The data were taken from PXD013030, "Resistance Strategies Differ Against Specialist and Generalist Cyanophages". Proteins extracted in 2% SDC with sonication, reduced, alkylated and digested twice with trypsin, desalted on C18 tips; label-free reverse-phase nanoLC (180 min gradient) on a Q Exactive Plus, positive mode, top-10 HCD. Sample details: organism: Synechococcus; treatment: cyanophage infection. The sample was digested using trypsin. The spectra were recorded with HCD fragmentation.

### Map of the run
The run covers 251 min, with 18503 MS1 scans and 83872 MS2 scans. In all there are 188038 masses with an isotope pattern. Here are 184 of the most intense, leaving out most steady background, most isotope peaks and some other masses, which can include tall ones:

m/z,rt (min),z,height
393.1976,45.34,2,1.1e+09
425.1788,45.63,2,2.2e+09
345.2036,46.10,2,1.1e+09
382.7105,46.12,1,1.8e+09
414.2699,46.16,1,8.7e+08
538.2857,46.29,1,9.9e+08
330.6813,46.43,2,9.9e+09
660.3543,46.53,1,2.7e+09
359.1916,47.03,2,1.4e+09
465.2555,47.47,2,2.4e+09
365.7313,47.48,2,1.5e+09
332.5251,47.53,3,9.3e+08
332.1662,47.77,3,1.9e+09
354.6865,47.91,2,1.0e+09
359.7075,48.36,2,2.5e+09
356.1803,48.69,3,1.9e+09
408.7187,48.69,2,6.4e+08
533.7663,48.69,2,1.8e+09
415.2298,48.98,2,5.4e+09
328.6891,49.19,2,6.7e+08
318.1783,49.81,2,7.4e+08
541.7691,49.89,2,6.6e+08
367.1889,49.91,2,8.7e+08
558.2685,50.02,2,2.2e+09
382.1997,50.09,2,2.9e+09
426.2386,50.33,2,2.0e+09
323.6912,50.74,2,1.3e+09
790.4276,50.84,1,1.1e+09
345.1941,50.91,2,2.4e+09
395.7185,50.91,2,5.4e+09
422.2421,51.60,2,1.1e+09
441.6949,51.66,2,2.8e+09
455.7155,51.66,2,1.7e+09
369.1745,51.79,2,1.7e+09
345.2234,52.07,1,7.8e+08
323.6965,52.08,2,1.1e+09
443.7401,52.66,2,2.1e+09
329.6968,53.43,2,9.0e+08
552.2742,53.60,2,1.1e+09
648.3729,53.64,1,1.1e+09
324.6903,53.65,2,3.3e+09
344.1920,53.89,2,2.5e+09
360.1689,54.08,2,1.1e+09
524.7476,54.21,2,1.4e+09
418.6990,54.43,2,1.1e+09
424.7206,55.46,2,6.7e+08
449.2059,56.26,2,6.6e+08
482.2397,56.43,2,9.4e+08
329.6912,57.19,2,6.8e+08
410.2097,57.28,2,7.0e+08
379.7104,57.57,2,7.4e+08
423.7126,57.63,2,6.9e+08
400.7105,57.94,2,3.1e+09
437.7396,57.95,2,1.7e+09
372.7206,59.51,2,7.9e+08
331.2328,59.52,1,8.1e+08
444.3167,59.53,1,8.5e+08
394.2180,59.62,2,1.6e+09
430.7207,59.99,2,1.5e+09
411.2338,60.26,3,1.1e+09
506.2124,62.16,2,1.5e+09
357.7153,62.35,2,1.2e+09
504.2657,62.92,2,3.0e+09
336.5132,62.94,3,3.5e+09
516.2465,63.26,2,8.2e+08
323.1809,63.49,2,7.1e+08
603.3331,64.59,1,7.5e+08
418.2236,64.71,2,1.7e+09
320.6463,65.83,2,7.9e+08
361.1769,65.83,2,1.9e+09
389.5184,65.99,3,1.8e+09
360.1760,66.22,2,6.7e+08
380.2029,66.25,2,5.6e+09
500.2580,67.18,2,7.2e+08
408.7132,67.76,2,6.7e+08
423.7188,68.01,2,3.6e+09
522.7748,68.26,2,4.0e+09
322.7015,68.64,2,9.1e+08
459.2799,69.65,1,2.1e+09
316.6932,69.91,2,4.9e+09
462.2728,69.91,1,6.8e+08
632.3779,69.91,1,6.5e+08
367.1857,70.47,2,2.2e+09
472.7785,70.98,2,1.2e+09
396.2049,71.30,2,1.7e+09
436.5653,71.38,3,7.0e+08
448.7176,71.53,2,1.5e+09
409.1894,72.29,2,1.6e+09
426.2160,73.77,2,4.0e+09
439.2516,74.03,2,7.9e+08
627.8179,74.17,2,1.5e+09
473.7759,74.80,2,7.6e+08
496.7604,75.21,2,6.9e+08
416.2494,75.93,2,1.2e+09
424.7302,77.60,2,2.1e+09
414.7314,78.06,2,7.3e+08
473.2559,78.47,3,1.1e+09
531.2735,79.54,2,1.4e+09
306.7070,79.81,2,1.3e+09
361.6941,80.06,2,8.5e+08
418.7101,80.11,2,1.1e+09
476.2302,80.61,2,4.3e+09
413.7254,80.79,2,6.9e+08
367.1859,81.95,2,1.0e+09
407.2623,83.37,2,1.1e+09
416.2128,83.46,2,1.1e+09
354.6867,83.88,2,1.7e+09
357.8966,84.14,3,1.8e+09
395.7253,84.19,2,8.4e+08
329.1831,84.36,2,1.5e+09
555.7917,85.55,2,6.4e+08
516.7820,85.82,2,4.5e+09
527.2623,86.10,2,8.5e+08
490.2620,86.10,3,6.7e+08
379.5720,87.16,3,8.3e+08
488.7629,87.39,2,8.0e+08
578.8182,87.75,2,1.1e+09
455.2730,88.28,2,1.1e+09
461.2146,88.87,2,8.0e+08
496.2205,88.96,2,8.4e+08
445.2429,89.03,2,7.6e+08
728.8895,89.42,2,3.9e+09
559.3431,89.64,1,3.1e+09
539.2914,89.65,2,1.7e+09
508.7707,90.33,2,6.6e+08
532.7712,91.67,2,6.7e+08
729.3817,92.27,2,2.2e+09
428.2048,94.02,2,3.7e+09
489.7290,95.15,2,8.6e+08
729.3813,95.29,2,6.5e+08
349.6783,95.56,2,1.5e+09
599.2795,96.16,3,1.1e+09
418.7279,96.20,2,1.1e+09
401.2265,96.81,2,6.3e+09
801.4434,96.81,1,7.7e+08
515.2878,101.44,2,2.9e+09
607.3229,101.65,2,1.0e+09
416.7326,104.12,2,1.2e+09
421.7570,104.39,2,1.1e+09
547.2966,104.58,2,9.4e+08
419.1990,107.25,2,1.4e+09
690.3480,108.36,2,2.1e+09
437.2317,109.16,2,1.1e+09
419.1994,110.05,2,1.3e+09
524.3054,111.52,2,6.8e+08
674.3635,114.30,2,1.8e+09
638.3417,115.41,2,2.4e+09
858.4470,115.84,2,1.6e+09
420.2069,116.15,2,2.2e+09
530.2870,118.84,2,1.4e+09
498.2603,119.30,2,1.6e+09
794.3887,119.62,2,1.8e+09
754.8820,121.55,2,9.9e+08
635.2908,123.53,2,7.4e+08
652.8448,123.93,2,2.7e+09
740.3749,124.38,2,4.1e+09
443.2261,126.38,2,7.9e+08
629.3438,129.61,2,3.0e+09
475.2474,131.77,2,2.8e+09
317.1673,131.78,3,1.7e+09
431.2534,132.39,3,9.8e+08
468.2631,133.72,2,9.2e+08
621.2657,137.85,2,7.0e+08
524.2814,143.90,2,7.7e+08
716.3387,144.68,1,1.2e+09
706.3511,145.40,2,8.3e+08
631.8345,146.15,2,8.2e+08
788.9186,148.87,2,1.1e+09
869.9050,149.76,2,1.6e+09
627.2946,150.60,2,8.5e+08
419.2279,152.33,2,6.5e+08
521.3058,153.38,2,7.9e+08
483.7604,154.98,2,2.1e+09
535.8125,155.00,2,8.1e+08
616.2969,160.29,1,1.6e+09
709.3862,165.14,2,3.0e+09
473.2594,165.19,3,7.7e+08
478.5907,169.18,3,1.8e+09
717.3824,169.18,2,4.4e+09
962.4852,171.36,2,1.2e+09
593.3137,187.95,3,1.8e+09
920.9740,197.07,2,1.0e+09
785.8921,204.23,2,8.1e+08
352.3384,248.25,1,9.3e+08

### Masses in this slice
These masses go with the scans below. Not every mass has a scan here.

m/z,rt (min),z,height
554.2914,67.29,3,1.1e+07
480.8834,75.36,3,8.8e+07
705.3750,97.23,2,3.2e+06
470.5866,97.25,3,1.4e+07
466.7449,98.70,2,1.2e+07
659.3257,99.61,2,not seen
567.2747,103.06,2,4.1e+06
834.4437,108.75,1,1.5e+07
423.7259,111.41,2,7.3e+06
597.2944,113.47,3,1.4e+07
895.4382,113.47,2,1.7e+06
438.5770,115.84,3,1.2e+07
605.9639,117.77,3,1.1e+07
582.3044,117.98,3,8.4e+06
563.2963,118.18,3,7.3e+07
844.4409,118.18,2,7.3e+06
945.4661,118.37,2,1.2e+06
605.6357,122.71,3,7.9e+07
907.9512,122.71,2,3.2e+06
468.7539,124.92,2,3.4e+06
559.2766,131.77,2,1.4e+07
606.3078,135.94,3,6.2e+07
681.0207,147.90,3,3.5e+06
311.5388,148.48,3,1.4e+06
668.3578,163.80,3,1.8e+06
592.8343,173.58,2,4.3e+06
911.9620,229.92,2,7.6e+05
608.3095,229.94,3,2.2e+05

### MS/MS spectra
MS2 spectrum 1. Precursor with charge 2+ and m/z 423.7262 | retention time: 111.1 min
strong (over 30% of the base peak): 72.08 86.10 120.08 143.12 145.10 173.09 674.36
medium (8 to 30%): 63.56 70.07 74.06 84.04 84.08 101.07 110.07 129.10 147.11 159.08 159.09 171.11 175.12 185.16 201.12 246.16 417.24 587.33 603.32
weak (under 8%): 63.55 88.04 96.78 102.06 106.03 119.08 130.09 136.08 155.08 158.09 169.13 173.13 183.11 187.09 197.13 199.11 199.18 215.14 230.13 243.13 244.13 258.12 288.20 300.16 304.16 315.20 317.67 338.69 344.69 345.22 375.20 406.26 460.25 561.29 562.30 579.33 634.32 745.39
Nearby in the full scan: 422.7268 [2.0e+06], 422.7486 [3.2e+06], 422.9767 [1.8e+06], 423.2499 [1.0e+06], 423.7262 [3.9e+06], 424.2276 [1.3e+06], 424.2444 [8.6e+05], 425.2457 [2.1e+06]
Peak annotations:
175.12: y1
304.16: y2
417.24: y3
603.32: y4
674.36: y5
745.39: y6
173.09: b2
244.13: b3
158.09: y1-NH3
155.08: b2-H2O
74.06: a1
145.10: a2
215.14: LE-CO internal
230.13: AW-CO internal
243.13: LE internal
258.12: AW internal
84.04: immonium E-H2O
86.10: immonium L/I
102.06: immonium E
159.09: immonium W
Call: TAAWLER (secure, 99%)

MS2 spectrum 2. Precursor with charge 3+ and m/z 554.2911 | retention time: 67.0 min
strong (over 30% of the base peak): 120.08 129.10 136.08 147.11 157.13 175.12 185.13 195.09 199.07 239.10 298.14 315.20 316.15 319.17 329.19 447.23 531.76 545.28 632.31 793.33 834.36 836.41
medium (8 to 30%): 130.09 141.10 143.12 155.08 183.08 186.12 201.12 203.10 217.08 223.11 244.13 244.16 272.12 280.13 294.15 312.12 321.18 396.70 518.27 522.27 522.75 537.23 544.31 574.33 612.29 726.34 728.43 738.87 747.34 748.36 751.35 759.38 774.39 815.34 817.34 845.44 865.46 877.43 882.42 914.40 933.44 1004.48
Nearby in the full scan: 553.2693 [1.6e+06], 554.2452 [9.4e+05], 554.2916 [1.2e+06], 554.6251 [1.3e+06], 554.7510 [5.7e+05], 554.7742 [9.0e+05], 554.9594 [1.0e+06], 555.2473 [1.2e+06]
Peak annotations: none
Call: no confident match

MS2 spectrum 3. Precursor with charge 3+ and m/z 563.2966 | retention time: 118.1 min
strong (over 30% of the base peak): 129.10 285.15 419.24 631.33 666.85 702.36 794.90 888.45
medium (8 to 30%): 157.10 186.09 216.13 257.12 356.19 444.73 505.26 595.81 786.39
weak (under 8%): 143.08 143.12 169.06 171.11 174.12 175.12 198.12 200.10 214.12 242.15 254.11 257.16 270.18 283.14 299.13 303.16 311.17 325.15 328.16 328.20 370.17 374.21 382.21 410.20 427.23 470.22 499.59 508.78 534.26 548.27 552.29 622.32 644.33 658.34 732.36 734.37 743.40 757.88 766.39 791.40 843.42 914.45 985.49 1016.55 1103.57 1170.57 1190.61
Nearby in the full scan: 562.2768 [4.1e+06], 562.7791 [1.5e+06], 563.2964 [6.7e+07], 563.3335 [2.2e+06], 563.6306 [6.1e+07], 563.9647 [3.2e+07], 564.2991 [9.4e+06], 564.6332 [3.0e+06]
Peak annotations:
175.12: y1
419.24: y3
534.26: y4
734.37: y6
791.40: y7
888.45: y8
444.73: y8^2+
1016.55: y9
508.78: y9^2+
1103.57: y10
552.29: y10^2+
1190.61: y11
595.81: y11^2+
631.33: y12^2+
666.85: y13^2+
702.36: y14^2+
766.39: y15^2+
794.90: y16^2+
157.10: b2
285.15: b3
356.19: b4
427.23: b5
622.32: y12-H2O^2+
757.88: y15-NH3^2+
786.39: y16-NH3^2+
410.20: b5-NH3
129.10: a2
257.16: a3
328.20: a4
143.08: AA internal
186.09: GQ internal
198.12: SK-H2O internal
200.10: QA internal
214.12: AAA internal
216.13: SK internal
257.12: GQA internal
303.16: SSK internal
328.16: GQAA internal
470.22: PGSID internal
Call: VGQAAASSKPGSIDPFR (secure, 99%)

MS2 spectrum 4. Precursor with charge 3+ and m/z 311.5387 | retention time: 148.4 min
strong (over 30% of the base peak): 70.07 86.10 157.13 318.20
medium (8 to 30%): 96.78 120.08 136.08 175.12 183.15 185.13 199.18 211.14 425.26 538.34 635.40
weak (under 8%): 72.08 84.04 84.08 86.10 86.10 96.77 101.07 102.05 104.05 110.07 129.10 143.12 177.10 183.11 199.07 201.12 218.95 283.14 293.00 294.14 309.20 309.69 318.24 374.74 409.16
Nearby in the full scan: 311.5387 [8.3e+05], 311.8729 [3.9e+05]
Peak annotations:
175.12: y1
425.26: y3
538.34: y4
635.40: y5
318.20: y5^2+
374.74: y6^2+
185.13: b2
309.69: y5-NH3^2+
157.13: a2
183.15: LP-CO internal
211.14: LP internal
70.07: immonium P
86.10: immonium L/I
110.07: immonium H
Call: ALLPLLHR (secure, 99%)

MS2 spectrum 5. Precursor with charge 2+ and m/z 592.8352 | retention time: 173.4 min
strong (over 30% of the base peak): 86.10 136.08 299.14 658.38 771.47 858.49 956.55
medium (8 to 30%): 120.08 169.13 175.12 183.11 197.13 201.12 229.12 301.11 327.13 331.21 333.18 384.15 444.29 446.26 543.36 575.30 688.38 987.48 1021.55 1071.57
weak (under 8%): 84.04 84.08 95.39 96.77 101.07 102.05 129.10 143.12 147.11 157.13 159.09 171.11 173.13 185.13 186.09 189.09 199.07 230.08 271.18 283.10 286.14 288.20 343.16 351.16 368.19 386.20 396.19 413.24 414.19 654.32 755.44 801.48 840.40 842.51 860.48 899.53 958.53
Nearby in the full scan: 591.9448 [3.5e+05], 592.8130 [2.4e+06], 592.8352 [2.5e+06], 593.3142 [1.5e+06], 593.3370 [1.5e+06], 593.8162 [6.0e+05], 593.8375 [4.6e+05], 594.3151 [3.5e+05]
Peak annotations:
175.12: y1
331.21: y3
444.29: y4
543.36: y5
658.38: y6
771.47: y7
842.51: y8
899.53: y9
956.55: y10
1071.57: y11
229.12: b2
286.14: b3
343.16: b4
414.19: b5
396.19: b5-H2O
201.12: a2
386.20: a5
186.09: GGA internal
230.08: DGG internal
301.11: DGGA internal
86.10: immonium L/I
Call: LDGGALDVLGVR (secure, 99%)

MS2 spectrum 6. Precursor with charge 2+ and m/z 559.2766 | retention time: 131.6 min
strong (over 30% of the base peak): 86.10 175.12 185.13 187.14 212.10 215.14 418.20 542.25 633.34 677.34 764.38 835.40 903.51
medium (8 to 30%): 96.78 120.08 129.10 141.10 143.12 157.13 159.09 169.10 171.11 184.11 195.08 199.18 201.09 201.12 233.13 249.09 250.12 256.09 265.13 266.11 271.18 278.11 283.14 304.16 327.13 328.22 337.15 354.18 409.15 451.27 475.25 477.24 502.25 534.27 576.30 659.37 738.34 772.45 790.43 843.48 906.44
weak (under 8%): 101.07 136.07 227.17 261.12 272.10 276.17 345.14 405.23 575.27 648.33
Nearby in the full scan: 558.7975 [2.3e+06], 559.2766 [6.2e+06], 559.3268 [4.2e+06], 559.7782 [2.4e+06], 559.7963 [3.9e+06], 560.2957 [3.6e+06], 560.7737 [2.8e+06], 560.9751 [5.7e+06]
Peak annotations:
175.12: y1
405.23: y3
534.27: y4
633.34: y5
764.38: y6
906.44: y8
502.25: y9^2+
212.10: b2
283.14: b3
354.18: b4
195.08: b2-NH3
265.13: b3-H2O
266.11: b3-NH3
337.15: b4-NH3
184.11: a2
Call: NPAAMVEVMR (secure, 99%)

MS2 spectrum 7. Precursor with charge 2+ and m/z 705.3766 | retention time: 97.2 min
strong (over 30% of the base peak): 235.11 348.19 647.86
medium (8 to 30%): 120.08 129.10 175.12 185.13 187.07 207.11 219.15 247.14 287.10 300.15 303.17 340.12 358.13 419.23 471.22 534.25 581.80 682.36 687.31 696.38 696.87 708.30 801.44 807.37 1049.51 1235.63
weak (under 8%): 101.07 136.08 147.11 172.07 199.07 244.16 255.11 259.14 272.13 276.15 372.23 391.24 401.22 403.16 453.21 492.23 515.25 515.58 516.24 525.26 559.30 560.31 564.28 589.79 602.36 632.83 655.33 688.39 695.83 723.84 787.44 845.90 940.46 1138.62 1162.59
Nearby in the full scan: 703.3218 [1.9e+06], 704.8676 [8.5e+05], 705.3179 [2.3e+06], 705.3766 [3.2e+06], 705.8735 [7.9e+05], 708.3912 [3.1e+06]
Peak annotations:
175.12: y1
688.39: y6
1138.62: y10
647.86: y11^2+
272.13: b2
1235.63: b11
255.11: b2-NH3
696.38: parent-H2O^2+
696.87: parent-NH3^2+
Call: DRHELATVVVDR (probable, 90%)

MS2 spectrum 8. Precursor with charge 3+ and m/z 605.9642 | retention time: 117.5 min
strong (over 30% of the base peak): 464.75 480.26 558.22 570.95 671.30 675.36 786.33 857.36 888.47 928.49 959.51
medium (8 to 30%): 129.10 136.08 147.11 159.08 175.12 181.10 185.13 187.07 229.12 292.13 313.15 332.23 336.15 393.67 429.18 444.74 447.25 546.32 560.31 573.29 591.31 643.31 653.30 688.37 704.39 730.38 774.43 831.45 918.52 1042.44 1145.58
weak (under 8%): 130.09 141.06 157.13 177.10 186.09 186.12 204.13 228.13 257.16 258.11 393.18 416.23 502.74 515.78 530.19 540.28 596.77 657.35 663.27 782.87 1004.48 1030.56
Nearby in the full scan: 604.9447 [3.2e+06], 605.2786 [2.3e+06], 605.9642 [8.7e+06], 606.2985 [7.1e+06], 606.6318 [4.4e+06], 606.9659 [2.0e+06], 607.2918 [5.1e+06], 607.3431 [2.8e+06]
Peak annotations:
147.11: y1
332.23: y3
447.25: y4
546.32: y5
675.36: y6
774.43: y7
831.45: y8
416.23: y8^2+
888.47: y9
444.74: y9^2+
959.51: y10
480.26: y10^2+
1030.56: y11
515.78: y11^2+
786.33: b7
857.36: b8
1042.44: b11
129.10: y1-H2O
130.09: y1-NH3
657.35: y6-H2O
429.18: b4-H2O
558.22: b5-H2O
671.30: b6-H2O
157.13: AI-CO internal
185.13: AI internal
186.09: AGG internal
186.12: GK internal
229.12: ID internal
Call: M[Oxidation]AIDEIN[Ammonia-loss]AAGGVEVDGKK (favoured, 75%)

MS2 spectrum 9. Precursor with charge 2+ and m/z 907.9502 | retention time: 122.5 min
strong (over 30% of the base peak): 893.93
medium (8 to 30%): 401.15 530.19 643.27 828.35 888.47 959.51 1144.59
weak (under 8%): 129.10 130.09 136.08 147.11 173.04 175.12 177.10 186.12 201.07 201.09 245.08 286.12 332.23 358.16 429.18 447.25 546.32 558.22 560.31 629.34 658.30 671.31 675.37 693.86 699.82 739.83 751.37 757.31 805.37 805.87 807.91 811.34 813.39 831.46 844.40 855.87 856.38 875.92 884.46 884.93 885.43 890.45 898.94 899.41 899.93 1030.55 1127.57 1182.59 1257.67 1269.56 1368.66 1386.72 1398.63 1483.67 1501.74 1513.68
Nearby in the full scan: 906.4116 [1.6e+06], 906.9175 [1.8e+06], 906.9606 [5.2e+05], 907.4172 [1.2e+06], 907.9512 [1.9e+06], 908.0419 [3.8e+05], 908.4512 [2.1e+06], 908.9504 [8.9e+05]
Peak annotations: none
Call: unassigned

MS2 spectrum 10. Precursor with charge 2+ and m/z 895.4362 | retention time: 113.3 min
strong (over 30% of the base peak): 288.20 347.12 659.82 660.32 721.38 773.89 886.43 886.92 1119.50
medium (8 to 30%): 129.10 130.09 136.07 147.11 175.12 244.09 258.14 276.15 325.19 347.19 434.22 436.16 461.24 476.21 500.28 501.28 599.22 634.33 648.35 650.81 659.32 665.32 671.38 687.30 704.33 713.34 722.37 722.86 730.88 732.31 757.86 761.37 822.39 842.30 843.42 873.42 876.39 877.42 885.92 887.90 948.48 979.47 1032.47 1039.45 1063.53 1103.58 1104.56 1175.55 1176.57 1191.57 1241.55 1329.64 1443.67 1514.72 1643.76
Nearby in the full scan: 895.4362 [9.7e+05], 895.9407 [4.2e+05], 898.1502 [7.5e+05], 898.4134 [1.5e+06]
Peak annotations:
147.11: y1
276.15: y2
347.19: y3
461.24: y4
671.38: y6
1103.58: y10
773.89: y14^2+
244.09: b2
687.30: b6
1032.47: b9
1119.50: b10
1329.64: b12
665.32: b12^2+
1443.67: b13
1514.72: b14
757.86: b14^2+
1643.76: b15
822.39: b15^2+
129.10: y1-H2O
130.09: y1-NH3
258.14: y2-H2O
713.34: b13-H2O^2+
886.43: parent-H2O^2+
886.92: parent-NH3^2+
325.19: PLN internal
Call: NEGTERPFTSPLNAEK (secure, 99%)

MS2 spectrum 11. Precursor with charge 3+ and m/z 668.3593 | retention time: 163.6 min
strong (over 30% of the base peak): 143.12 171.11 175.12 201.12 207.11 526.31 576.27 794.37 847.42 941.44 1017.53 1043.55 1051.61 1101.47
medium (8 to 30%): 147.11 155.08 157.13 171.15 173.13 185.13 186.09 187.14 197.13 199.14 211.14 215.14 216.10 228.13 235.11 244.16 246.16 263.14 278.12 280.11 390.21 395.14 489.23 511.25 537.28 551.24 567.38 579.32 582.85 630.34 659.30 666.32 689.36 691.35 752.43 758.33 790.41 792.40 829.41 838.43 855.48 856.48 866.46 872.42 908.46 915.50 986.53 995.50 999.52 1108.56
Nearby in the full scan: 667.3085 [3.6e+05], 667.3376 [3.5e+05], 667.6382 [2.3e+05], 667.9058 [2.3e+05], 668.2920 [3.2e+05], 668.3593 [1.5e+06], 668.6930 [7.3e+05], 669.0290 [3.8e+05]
Peak annotations:
175.12: y1
246.16: y2
576.27: y5
689.36: y6
790.41: y7
847.42: y8
1017.53: y10
752.43: b7
915.50: b8
986.53: b9
1043.55: b10
829.41: y8-H2O
999.52: y10-H2O
197.13: b4-NH3^2+
228.13: GIG internal
511.25: PADLN internal
Call: KLPADLNYAGIGTLSNEAR (probable, 90%)

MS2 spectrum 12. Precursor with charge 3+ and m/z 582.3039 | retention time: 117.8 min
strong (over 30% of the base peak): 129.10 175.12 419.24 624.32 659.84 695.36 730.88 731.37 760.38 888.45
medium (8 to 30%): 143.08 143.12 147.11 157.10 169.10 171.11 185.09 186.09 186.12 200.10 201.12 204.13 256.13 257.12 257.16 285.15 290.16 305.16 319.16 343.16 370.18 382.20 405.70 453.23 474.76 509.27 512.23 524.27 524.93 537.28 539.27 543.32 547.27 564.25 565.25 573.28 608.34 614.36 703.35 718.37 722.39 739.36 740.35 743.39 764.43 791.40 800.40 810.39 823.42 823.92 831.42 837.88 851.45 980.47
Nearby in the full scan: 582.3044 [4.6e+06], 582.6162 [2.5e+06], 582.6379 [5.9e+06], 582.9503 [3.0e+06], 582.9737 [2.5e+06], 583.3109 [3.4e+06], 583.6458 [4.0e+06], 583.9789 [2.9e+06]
Relative to scan 3, this peptide measures about 57.02 Da heavier. The peaks in common include that scan's b2, b3, y1, y3, y7 and y8. Moved by the same mass, divided by the ion's charge: scan 3's y11^2+ to 624.32, y12^2+ to 659.84, y13^2+ to 695.36, y14^2+ to 730.88, y16^2+ to 823.42.
Peak annotations:
175.12: y1
419.24: y3
791.40: y7
888.45: y8
624.32: y11^2+
659.84: y12^2+
695.36: y13^2+
730.88: y14^2+
823.42: y16^2+
157.10: b2
285.15: b3
305.16: y2-NH3
703.35: b15-H2O^2+
129.10: a2
257.16: a3
143.08: AA internal
186.09: GQ internal
200.10: QA internal
201.12: SI internal
257.12: GQA internal
731.37: y14^2+ isotope
823.92: y16^2+ isotope
Call: VGQAAASSK[Carbamidomethyl]PGSIDPFR (favoured, 75%)

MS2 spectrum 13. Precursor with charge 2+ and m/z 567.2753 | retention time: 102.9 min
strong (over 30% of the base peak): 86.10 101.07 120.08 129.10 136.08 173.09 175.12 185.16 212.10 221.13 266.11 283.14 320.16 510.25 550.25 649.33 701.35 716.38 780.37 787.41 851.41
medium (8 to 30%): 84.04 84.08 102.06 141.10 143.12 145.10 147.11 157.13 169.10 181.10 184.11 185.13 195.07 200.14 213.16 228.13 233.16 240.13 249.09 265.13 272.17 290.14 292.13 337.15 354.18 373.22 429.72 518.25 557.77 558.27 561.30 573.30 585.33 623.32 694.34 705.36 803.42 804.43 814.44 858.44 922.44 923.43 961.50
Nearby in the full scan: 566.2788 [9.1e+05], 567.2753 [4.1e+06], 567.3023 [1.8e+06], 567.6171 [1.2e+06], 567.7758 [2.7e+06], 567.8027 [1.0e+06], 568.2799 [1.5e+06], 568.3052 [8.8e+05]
Compared with scan 6, this peptide measures about 16.00 Da heavier. Shared peaks include that scan's b2, b3, b4 and y1. Shifted by that mass, divided by the ion's charge: scan 6's y5 to 649.33, y6 to 780.37, y8 to 922.44, y9^2+ to 510.25.
Peak annotations:
175.12: y1
649.33: y5
780.37: y6
851.41: y7
922.44: y8
510.25: y9^2+
212.10: b2
283.14: b3
354.18: b4
585.33: y5-CH4SO
716.38: y6-CH4SO
787.41: y7-CH4SO
858.44: y8-CH4SO
195.07: b2-NH3
265.13: b3-H2O
266.11: b3-NH3
337.15: b4-NH3
184.11: a2
558.27: parent-H2O^2+
240.13: PAA internal
84.04: immonium E-H2O
102.06: immonium E
Call: NPAAMVEVM[Oxidation]R (secure, 99%)

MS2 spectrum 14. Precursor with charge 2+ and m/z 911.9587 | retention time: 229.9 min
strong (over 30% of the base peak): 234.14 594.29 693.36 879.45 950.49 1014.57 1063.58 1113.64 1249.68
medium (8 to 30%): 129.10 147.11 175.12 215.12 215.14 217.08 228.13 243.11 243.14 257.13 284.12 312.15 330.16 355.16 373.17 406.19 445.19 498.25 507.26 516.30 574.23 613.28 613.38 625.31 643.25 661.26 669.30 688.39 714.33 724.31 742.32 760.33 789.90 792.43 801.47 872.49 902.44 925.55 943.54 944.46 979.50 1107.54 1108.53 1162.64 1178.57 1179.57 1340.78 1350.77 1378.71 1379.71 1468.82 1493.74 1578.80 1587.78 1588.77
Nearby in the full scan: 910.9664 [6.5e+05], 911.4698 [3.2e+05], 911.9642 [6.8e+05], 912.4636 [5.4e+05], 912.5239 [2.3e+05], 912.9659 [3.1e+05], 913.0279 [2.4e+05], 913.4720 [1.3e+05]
Peak annotations:
147.11: y1
234.14: y2
507.26: y4
594.29: y5
693.36: y6
792.43: y7
879.45: y8
950.49: y9
1063.58: y10
1162.64: y11
1249.68: y12
1378.71: y13
1493.74: y14
217.08: b2
330.16: b3
445.19: b4
574.23: b5
661.26: b6
760.33: b7
944.46: b9
129.10: y1-H2O
312.15: b3-H2O
643.25: b6-H2O
742.32: b7-H2O
215.14: TI internal
1379.71: y13 isotope
Call: DTIDESVIASVVSC[Carbamidomethyl]LSK (secure, 99%)

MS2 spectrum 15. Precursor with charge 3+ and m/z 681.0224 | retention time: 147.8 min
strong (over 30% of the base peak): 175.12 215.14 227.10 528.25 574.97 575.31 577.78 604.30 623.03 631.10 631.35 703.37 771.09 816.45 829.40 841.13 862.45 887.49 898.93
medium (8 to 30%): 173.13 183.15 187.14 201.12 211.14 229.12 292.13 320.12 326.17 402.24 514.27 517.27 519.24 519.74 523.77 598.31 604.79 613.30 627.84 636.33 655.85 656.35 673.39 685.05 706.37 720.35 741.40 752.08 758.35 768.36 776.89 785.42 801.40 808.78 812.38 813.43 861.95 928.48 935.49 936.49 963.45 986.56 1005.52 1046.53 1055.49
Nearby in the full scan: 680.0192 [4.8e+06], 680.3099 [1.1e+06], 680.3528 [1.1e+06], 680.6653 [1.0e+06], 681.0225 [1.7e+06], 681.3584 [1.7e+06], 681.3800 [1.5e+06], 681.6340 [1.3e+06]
Peak annotations:
175.12: y1
402.24: y3
517.27: y4
604.30: y5
703.37: y6
816.45: y7
887.49: y8
986.56: y9
758.35: b6
829.40: b7
1055.49: b9
528.25: b9^2+
577.78: b10^2+
613.30: b11^2+
598.31: y11-NH3^2+
519.24: b9-H2O^2+
519.74: b9-NH3^2+
604.79: b11-NH3^2+
801.40: a7
326.17: PEV internal
Call: QFRDPNAPEVALVSDQVR (secure, 99%)

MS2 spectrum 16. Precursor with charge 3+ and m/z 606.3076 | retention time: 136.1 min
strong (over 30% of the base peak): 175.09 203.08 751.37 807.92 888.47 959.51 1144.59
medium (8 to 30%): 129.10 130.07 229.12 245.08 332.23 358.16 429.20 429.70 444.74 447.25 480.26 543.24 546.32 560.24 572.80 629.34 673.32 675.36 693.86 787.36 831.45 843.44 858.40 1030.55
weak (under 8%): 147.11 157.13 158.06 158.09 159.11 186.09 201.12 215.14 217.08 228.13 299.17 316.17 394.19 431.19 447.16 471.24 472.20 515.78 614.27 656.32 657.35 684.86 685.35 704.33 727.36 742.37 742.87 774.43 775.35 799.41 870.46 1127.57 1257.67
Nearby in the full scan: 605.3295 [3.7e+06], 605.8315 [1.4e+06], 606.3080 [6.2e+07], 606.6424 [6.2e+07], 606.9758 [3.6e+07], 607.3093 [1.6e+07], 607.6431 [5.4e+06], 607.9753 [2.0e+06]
Peak annotations:
147.11: y1
332.23: y3
447.25: y4
546.32: y5
675.36: y6
774.43: y7
831.45: y8
888.47: y9
444.74: y9^2+
959.51: y10
480.26: y10^2+
1030.55: y11
515.78: y11^2+
1144.59: y12
572.80: y12^2+
1257.67: y13
629.34: y13^2+
693.86: y14^2+
751.37: y15^2+
807.92: y16^2+
843.44: y17^2+
203.08: b2
316.17: b3
431.19: b4
560.24: b5
673.32: b6
787.36: b7
858.40: b8
129.10: y1-H2O
657.35: y6-H2O
870.46: y9-H2O
1127.57: y12-NH3
684.86: y14-H2O^2+
685.35: y14-NH3^2+
742.37: y15-H2O^2+
742.87: y15-NH3^2+
799.41: y16-NH3^2+
175.09: a2
158.09: NA-CO internal
186.09: NA internal
201.12: ID-CO internal
217.08: DE-CO internal
228.13: IN internal
229.12: ID internal
245.08: DE internal
299.17: INA internal
358.16: IDE internal
429.20: AIDE internal
471.24: IDEI internal
472.20: DEIN internal
Call: MAIDEINAAGGVEVDGKK (secure, 99%)

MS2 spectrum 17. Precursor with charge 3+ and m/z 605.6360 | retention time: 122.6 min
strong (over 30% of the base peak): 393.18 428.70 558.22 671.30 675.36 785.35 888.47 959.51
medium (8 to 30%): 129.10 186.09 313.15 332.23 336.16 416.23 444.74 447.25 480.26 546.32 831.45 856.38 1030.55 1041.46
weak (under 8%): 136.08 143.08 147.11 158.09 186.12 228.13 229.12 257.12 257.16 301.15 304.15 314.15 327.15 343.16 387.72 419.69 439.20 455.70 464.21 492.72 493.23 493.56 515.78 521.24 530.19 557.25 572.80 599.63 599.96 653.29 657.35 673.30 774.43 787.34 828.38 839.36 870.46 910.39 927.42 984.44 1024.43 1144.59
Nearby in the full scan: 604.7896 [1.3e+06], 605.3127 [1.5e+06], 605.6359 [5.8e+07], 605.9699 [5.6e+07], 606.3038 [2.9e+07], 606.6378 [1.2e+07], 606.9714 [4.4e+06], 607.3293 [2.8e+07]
Peak annotations:
147.11: y1
332.23: y3
447.25: y4
546.32: y5
675.36: y6
774.43: y7
387.72: y7^2+
831.45: y8
416.23: y8^2+
888.47: y9
444.74: y9^2+
959.51: y10
480.26: y10^2+
1030.55: y11
515.78: y11^2+
1144.59: y12
572.80: y12^2+
558.22: b5
671.30: b6
785.35: b7
856.38: b8
927.42: b9
984.44: b10
1041.46: b11
129.10: y1-H2O
657.35: y6-H2O
870.46: y9-H2O
314.15: b3-H2O
653.29: b6-H2O
839.36: b8-NH3
910.39: b9-NH3
1024.43: b11-NH3
828.38: a8
599.63: parent-H2O^3+
599.96: parent-NH3^3+
143.08: AA internal
158.09: NA-CO internal
186.09: NA internal
186.12: GK internal
228.13: IN internal
229.12: ID internal
257.12: NAA internal
301.15: DGK internal
343.16: GGVE internal
Call: M[Oxidation]AIDE[Dehydrated]INAAGGVEVDGKK (uncertain, 45%); or M[Oxidation]AID[Dehydrated]EINAAGGVEVDGKK (uncertain, 40%)

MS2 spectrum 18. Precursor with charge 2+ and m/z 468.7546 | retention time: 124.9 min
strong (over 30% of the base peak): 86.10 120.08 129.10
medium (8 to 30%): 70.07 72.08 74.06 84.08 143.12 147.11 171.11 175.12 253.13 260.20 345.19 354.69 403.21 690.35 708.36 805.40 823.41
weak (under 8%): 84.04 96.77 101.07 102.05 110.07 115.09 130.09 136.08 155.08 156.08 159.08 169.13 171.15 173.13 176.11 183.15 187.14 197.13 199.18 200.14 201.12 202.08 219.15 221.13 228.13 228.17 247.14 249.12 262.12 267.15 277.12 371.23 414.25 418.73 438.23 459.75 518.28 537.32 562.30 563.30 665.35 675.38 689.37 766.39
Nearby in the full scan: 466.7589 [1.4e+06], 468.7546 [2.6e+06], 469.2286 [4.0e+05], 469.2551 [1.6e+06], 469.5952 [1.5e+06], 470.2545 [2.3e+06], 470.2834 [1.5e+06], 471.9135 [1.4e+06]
Peak annotations:
147.11: y1
260.20: y2
518.28: y4
665.35: y5
766.39: y6
823.41: y7
171.11: b2
129.10: y1-H2O
130.09: y1-NH3
371.23: y3-H2O
805.40: y7-H2O
403.21: y7-H2O^2+
143.12: a2
459.75: parent-H2O^2+
159.08: GT internal
221.13: TF-CO internal
249.12: TF internal
277.12: FE internal
74.06: immonium T
84.04: immonium E-H2O
84.08: immonium K-NH3
86.10: immonium L/I
102.05: immonium E
120.08: immonium F
Call: LGTFEELK (secure, 99%)

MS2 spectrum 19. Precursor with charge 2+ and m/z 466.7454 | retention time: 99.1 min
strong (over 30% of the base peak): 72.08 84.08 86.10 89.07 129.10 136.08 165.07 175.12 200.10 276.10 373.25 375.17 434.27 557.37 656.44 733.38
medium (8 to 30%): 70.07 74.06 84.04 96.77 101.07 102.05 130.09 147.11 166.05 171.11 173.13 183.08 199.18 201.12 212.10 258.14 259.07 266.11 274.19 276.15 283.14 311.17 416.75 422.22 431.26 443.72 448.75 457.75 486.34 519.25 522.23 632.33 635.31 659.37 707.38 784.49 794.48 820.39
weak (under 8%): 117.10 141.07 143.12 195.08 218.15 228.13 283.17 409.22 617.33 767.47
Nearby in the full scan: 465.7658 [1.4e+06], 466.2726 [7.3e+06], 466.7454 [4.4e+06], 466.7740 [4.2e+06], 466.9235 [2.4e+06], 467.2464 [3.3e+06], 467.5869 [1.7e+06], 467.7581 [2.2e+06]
Peak annotations:
147.11: y1
276.15: y2
519.25: y4
632.33: y5
733.38: y6
200.10: b2
129.10: y1-H2O
130.09: y1-NH3
258.14: y2-H2O
422.22: y7-H2O^2+
183.08: b2-NH3
283.14: b3-H2O
74.06: immonium T
84.04: immonium E-H2O
84.08: immonium K-NH3
86.10: immonium L/I
101.07: immonium Q
102.05: immonium E
Call: AQTIGWEK (secure, 99%)
Probable co-eluting peptide: M[Oxidation]QVAIVVR, 2+, precursor 466.27. Ions: y1 175.12, y2 274.19, b2 276.10, y3 373.25, b3 375.17, y4 486.34, y5 557.37, y6 656.44

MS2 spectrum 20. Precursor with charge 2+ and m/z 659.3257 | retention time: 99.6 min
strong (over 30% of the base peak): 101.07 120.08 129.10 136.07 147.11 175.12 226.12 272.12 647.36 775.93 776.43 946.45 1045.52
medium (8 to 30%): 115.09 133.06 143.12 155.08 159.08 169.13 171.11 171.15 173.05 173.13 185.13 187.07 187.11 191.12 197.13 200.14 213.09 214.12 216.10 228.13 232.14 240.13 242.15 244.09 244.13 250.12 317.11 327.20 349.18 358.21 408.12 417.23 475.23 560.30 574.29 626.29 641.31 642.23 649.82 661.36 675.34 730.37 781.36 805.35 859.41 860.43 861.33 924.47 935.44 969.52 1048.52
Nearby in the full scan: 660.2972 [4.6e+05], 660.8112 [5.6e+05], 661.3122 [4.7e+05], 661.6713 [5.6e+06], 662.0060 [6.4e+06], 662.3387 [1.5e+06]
Peak annotations: none
Call: unknown

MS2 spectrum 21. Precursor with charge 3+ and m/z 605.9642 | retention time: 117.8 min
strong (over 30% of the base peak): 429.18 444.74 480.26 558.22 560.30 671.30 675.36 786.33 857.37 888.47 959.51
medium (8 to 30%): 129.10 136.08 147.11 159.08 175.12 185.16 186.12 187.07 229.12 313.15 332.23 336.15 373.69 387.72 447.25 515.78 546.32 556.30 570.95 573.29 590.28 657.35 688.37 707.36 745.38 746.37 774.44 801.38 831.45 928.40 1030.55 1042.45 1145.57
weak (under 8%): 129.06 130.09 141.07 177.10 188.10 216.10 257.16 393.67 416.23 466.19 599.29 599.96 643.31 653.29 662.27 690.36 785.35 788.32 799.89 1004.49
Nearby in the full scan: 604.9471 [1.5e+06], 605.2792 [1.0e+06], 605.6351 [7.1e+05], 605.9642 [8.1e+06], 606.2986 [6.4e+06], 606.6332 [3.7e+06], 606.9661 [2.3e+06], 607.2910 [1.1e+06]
Compared with scan 16, the neutral mass is about 1.03 Da lighter. The peaks in common include scan 16's y7, y8, y9, y9^2+, y10, y10^2+, y11 and y11^2+. Moved by the same mass: scan 16's b7 to 786.33, b8 to 857.37.
Peak annotations:
147.11: y1
332.23: y3
447.25: y4
546.32: y5
675.36: y6
774.44: y7
387.72: y7^2+
831.45: y8
416.23: y8^2+
888.47: y9
444.74: y9^2+
959.51: y10
480.26: y10^2+
1030.55: y11
515.78: y11^2+
786.33: b7
857.37: b8
928.40: b9
1042.45: b11
129.10: y1-H2O
130.09: y1-NH3
657.35: y6-H2O
429.18: b4-H2O
558.22: b5-H2O
671.30: b6-H2O
599.96: parent-H2O^3+
129.06: AG internal
186.12: GK internal
229.12: ID internal
Call: M[Oxidation]AIDEIN[Ammonia-loss]AAGGVEVDGKK (favoured, 75%)

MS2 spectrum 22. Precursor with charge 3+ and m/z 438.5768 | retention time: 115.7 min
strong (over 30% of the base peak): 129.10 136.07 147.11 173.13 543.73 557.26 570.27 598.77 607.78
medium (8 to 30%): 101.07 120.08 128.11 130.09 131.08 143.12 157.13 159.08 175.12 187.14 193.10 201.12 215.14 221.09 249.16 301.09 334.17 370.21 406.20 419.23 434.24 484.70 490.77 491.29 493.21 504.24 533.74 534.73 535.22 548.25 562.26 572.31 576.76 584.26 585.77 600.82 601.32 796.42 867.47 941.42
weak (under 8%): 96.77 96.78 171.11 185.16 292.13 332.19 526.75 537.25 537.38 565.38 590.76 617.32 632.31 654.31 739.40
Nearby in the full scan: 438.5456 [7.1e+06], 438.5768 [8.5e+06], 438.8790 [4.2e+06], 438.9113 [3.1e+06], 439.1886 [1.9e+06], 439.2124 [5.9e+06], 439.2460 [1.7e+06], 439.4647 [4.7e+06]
Peak annotations:
147.11: y1
739.40: y6
370.21: y6^2+
796.42: y7
867.47: y8
434.24: y8^2+
490.77: y9^2+
572.31: y10^2+
600.82: y11^2+
171.11: b2
334.17: b3
129.10: y1-H2O
130.09: y1-NH3
143.12: a2
101.07: immonium Q
136.07: immonium Y
Call: LGYLAGHQDVIK (secure, 99%)

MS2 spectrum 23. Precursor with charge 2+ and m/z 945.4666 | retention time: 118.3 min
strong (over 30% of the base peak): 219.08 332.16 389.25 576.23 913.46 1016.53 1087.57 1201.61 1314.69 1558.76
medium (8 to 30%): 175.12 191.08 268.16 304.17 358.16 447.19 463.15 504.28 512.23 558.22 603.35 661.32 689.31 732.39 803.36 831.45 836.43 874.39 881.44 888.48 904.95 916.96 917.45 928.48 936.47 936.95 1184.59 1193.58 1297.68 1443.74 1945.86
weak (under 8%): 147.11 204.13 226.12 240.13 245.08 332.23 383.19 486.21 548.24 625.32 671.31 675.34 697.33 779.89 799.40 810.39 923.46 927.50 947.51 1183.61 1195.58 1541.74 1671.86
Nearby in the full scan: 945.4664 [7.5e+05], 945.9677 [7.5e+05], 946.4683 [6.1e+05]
Peak annotations:
147.11: y1
332.23: y2
389.25: y3
504.28: y4
603.35: y5
732.39: y6
831.45: y7
888.48: y8
1016.53: y10
1087.57: y11
1201.61: y12
1314.69: y13
1443.74: y14
1558.76: y15
779.89: y15^2+
1671.86: y16
836.43: y16^2+
219.08: b2
332.16: b3
447.19: b4
576.23: b5
689.31: b6
803.36: b7
874.39: b8
928.48: y9-NH3
1184.59: y12-NH3
1541.74: y15-NH3
268.16: b3-CH4SO
383.19: b4-CH4SO
512.23: b5-CH4SO
558.22: b5-H2O
625.32: b6-CH4SO
671.31: b6-H2O
810.39: b8-CH4SO
881.44: b9-CH4SO
191.08: a2
304.17: a3
661.32: a6
913.46: parent-CH4SO^2+
936.47: parent-H2O^2+
936.95: parent-NH3^2+
245.08: DE internal
358.16: IDE internal
Call: M[Oxidation]AIDEINAAGGVEVDGK[Carbamidomethyl]K (favoured, 70%)

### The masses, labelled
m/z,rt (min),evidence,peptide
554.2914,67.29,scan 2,unassigned
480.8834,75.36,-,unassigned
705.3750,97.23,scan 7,DRHELATVVVDR
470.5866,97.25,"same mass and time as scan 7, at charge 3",DRHELATVVVDR
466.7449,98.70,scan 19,AQTIGWEK
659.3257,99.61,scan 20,unassigned
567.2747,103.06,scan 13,NPAAMVEVM[Oxidation]R
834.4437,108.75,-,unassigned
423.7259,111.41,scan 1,TAAWLER
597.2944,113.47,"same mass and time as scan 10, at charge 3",NEGTERPFTSPLNAEK
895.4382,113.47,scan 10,NEGTERPFTSPLNAEK
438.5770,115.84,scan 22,LGYLAGHQDVIK
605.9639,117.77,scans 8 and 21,M[Oxidation]AIDEIN[Ammonia-loss]AAGGVEVDGKK (uncertain)
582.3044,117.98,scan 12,VGQAAASSK[Carbamidomethyl]PGSIDPFR (uncertain)
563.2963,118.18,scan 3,VGQAAASSKPGSIDPFR
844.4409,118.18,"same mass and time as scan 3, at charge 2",VGQAAASSKPGSIDPFR
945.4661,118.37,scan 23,M[Oxidation]AIDEINAAGGVEVDGK[Carbamidomethyl]K (uncertain)
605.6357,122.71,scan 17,M[Oxidation]AIDE[Dehydrated]INAAGGVEVDGKK (site uncertain)
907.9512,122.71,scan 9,unassigned
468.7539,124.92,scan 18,LGTFEELK
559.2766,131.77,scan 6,NPAAMVEVMR
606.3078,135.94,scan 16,MAIDEINAAGGVEVDGKK
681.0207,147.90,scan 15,QFRDPNAPEVALVSDQVR
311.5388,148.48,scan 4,ALLPLLHR
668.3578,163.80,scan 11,KLPADLNYAGIGTLSNEAR
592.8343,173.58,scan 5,LDGGALDVLGVR
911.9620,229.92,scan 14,DTIDESVIASVVSC[Carbamidomethyl]LSK
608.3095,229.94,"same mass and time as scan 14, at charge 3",DTIDESVIASVVSC[Carbamidomethyl]LSK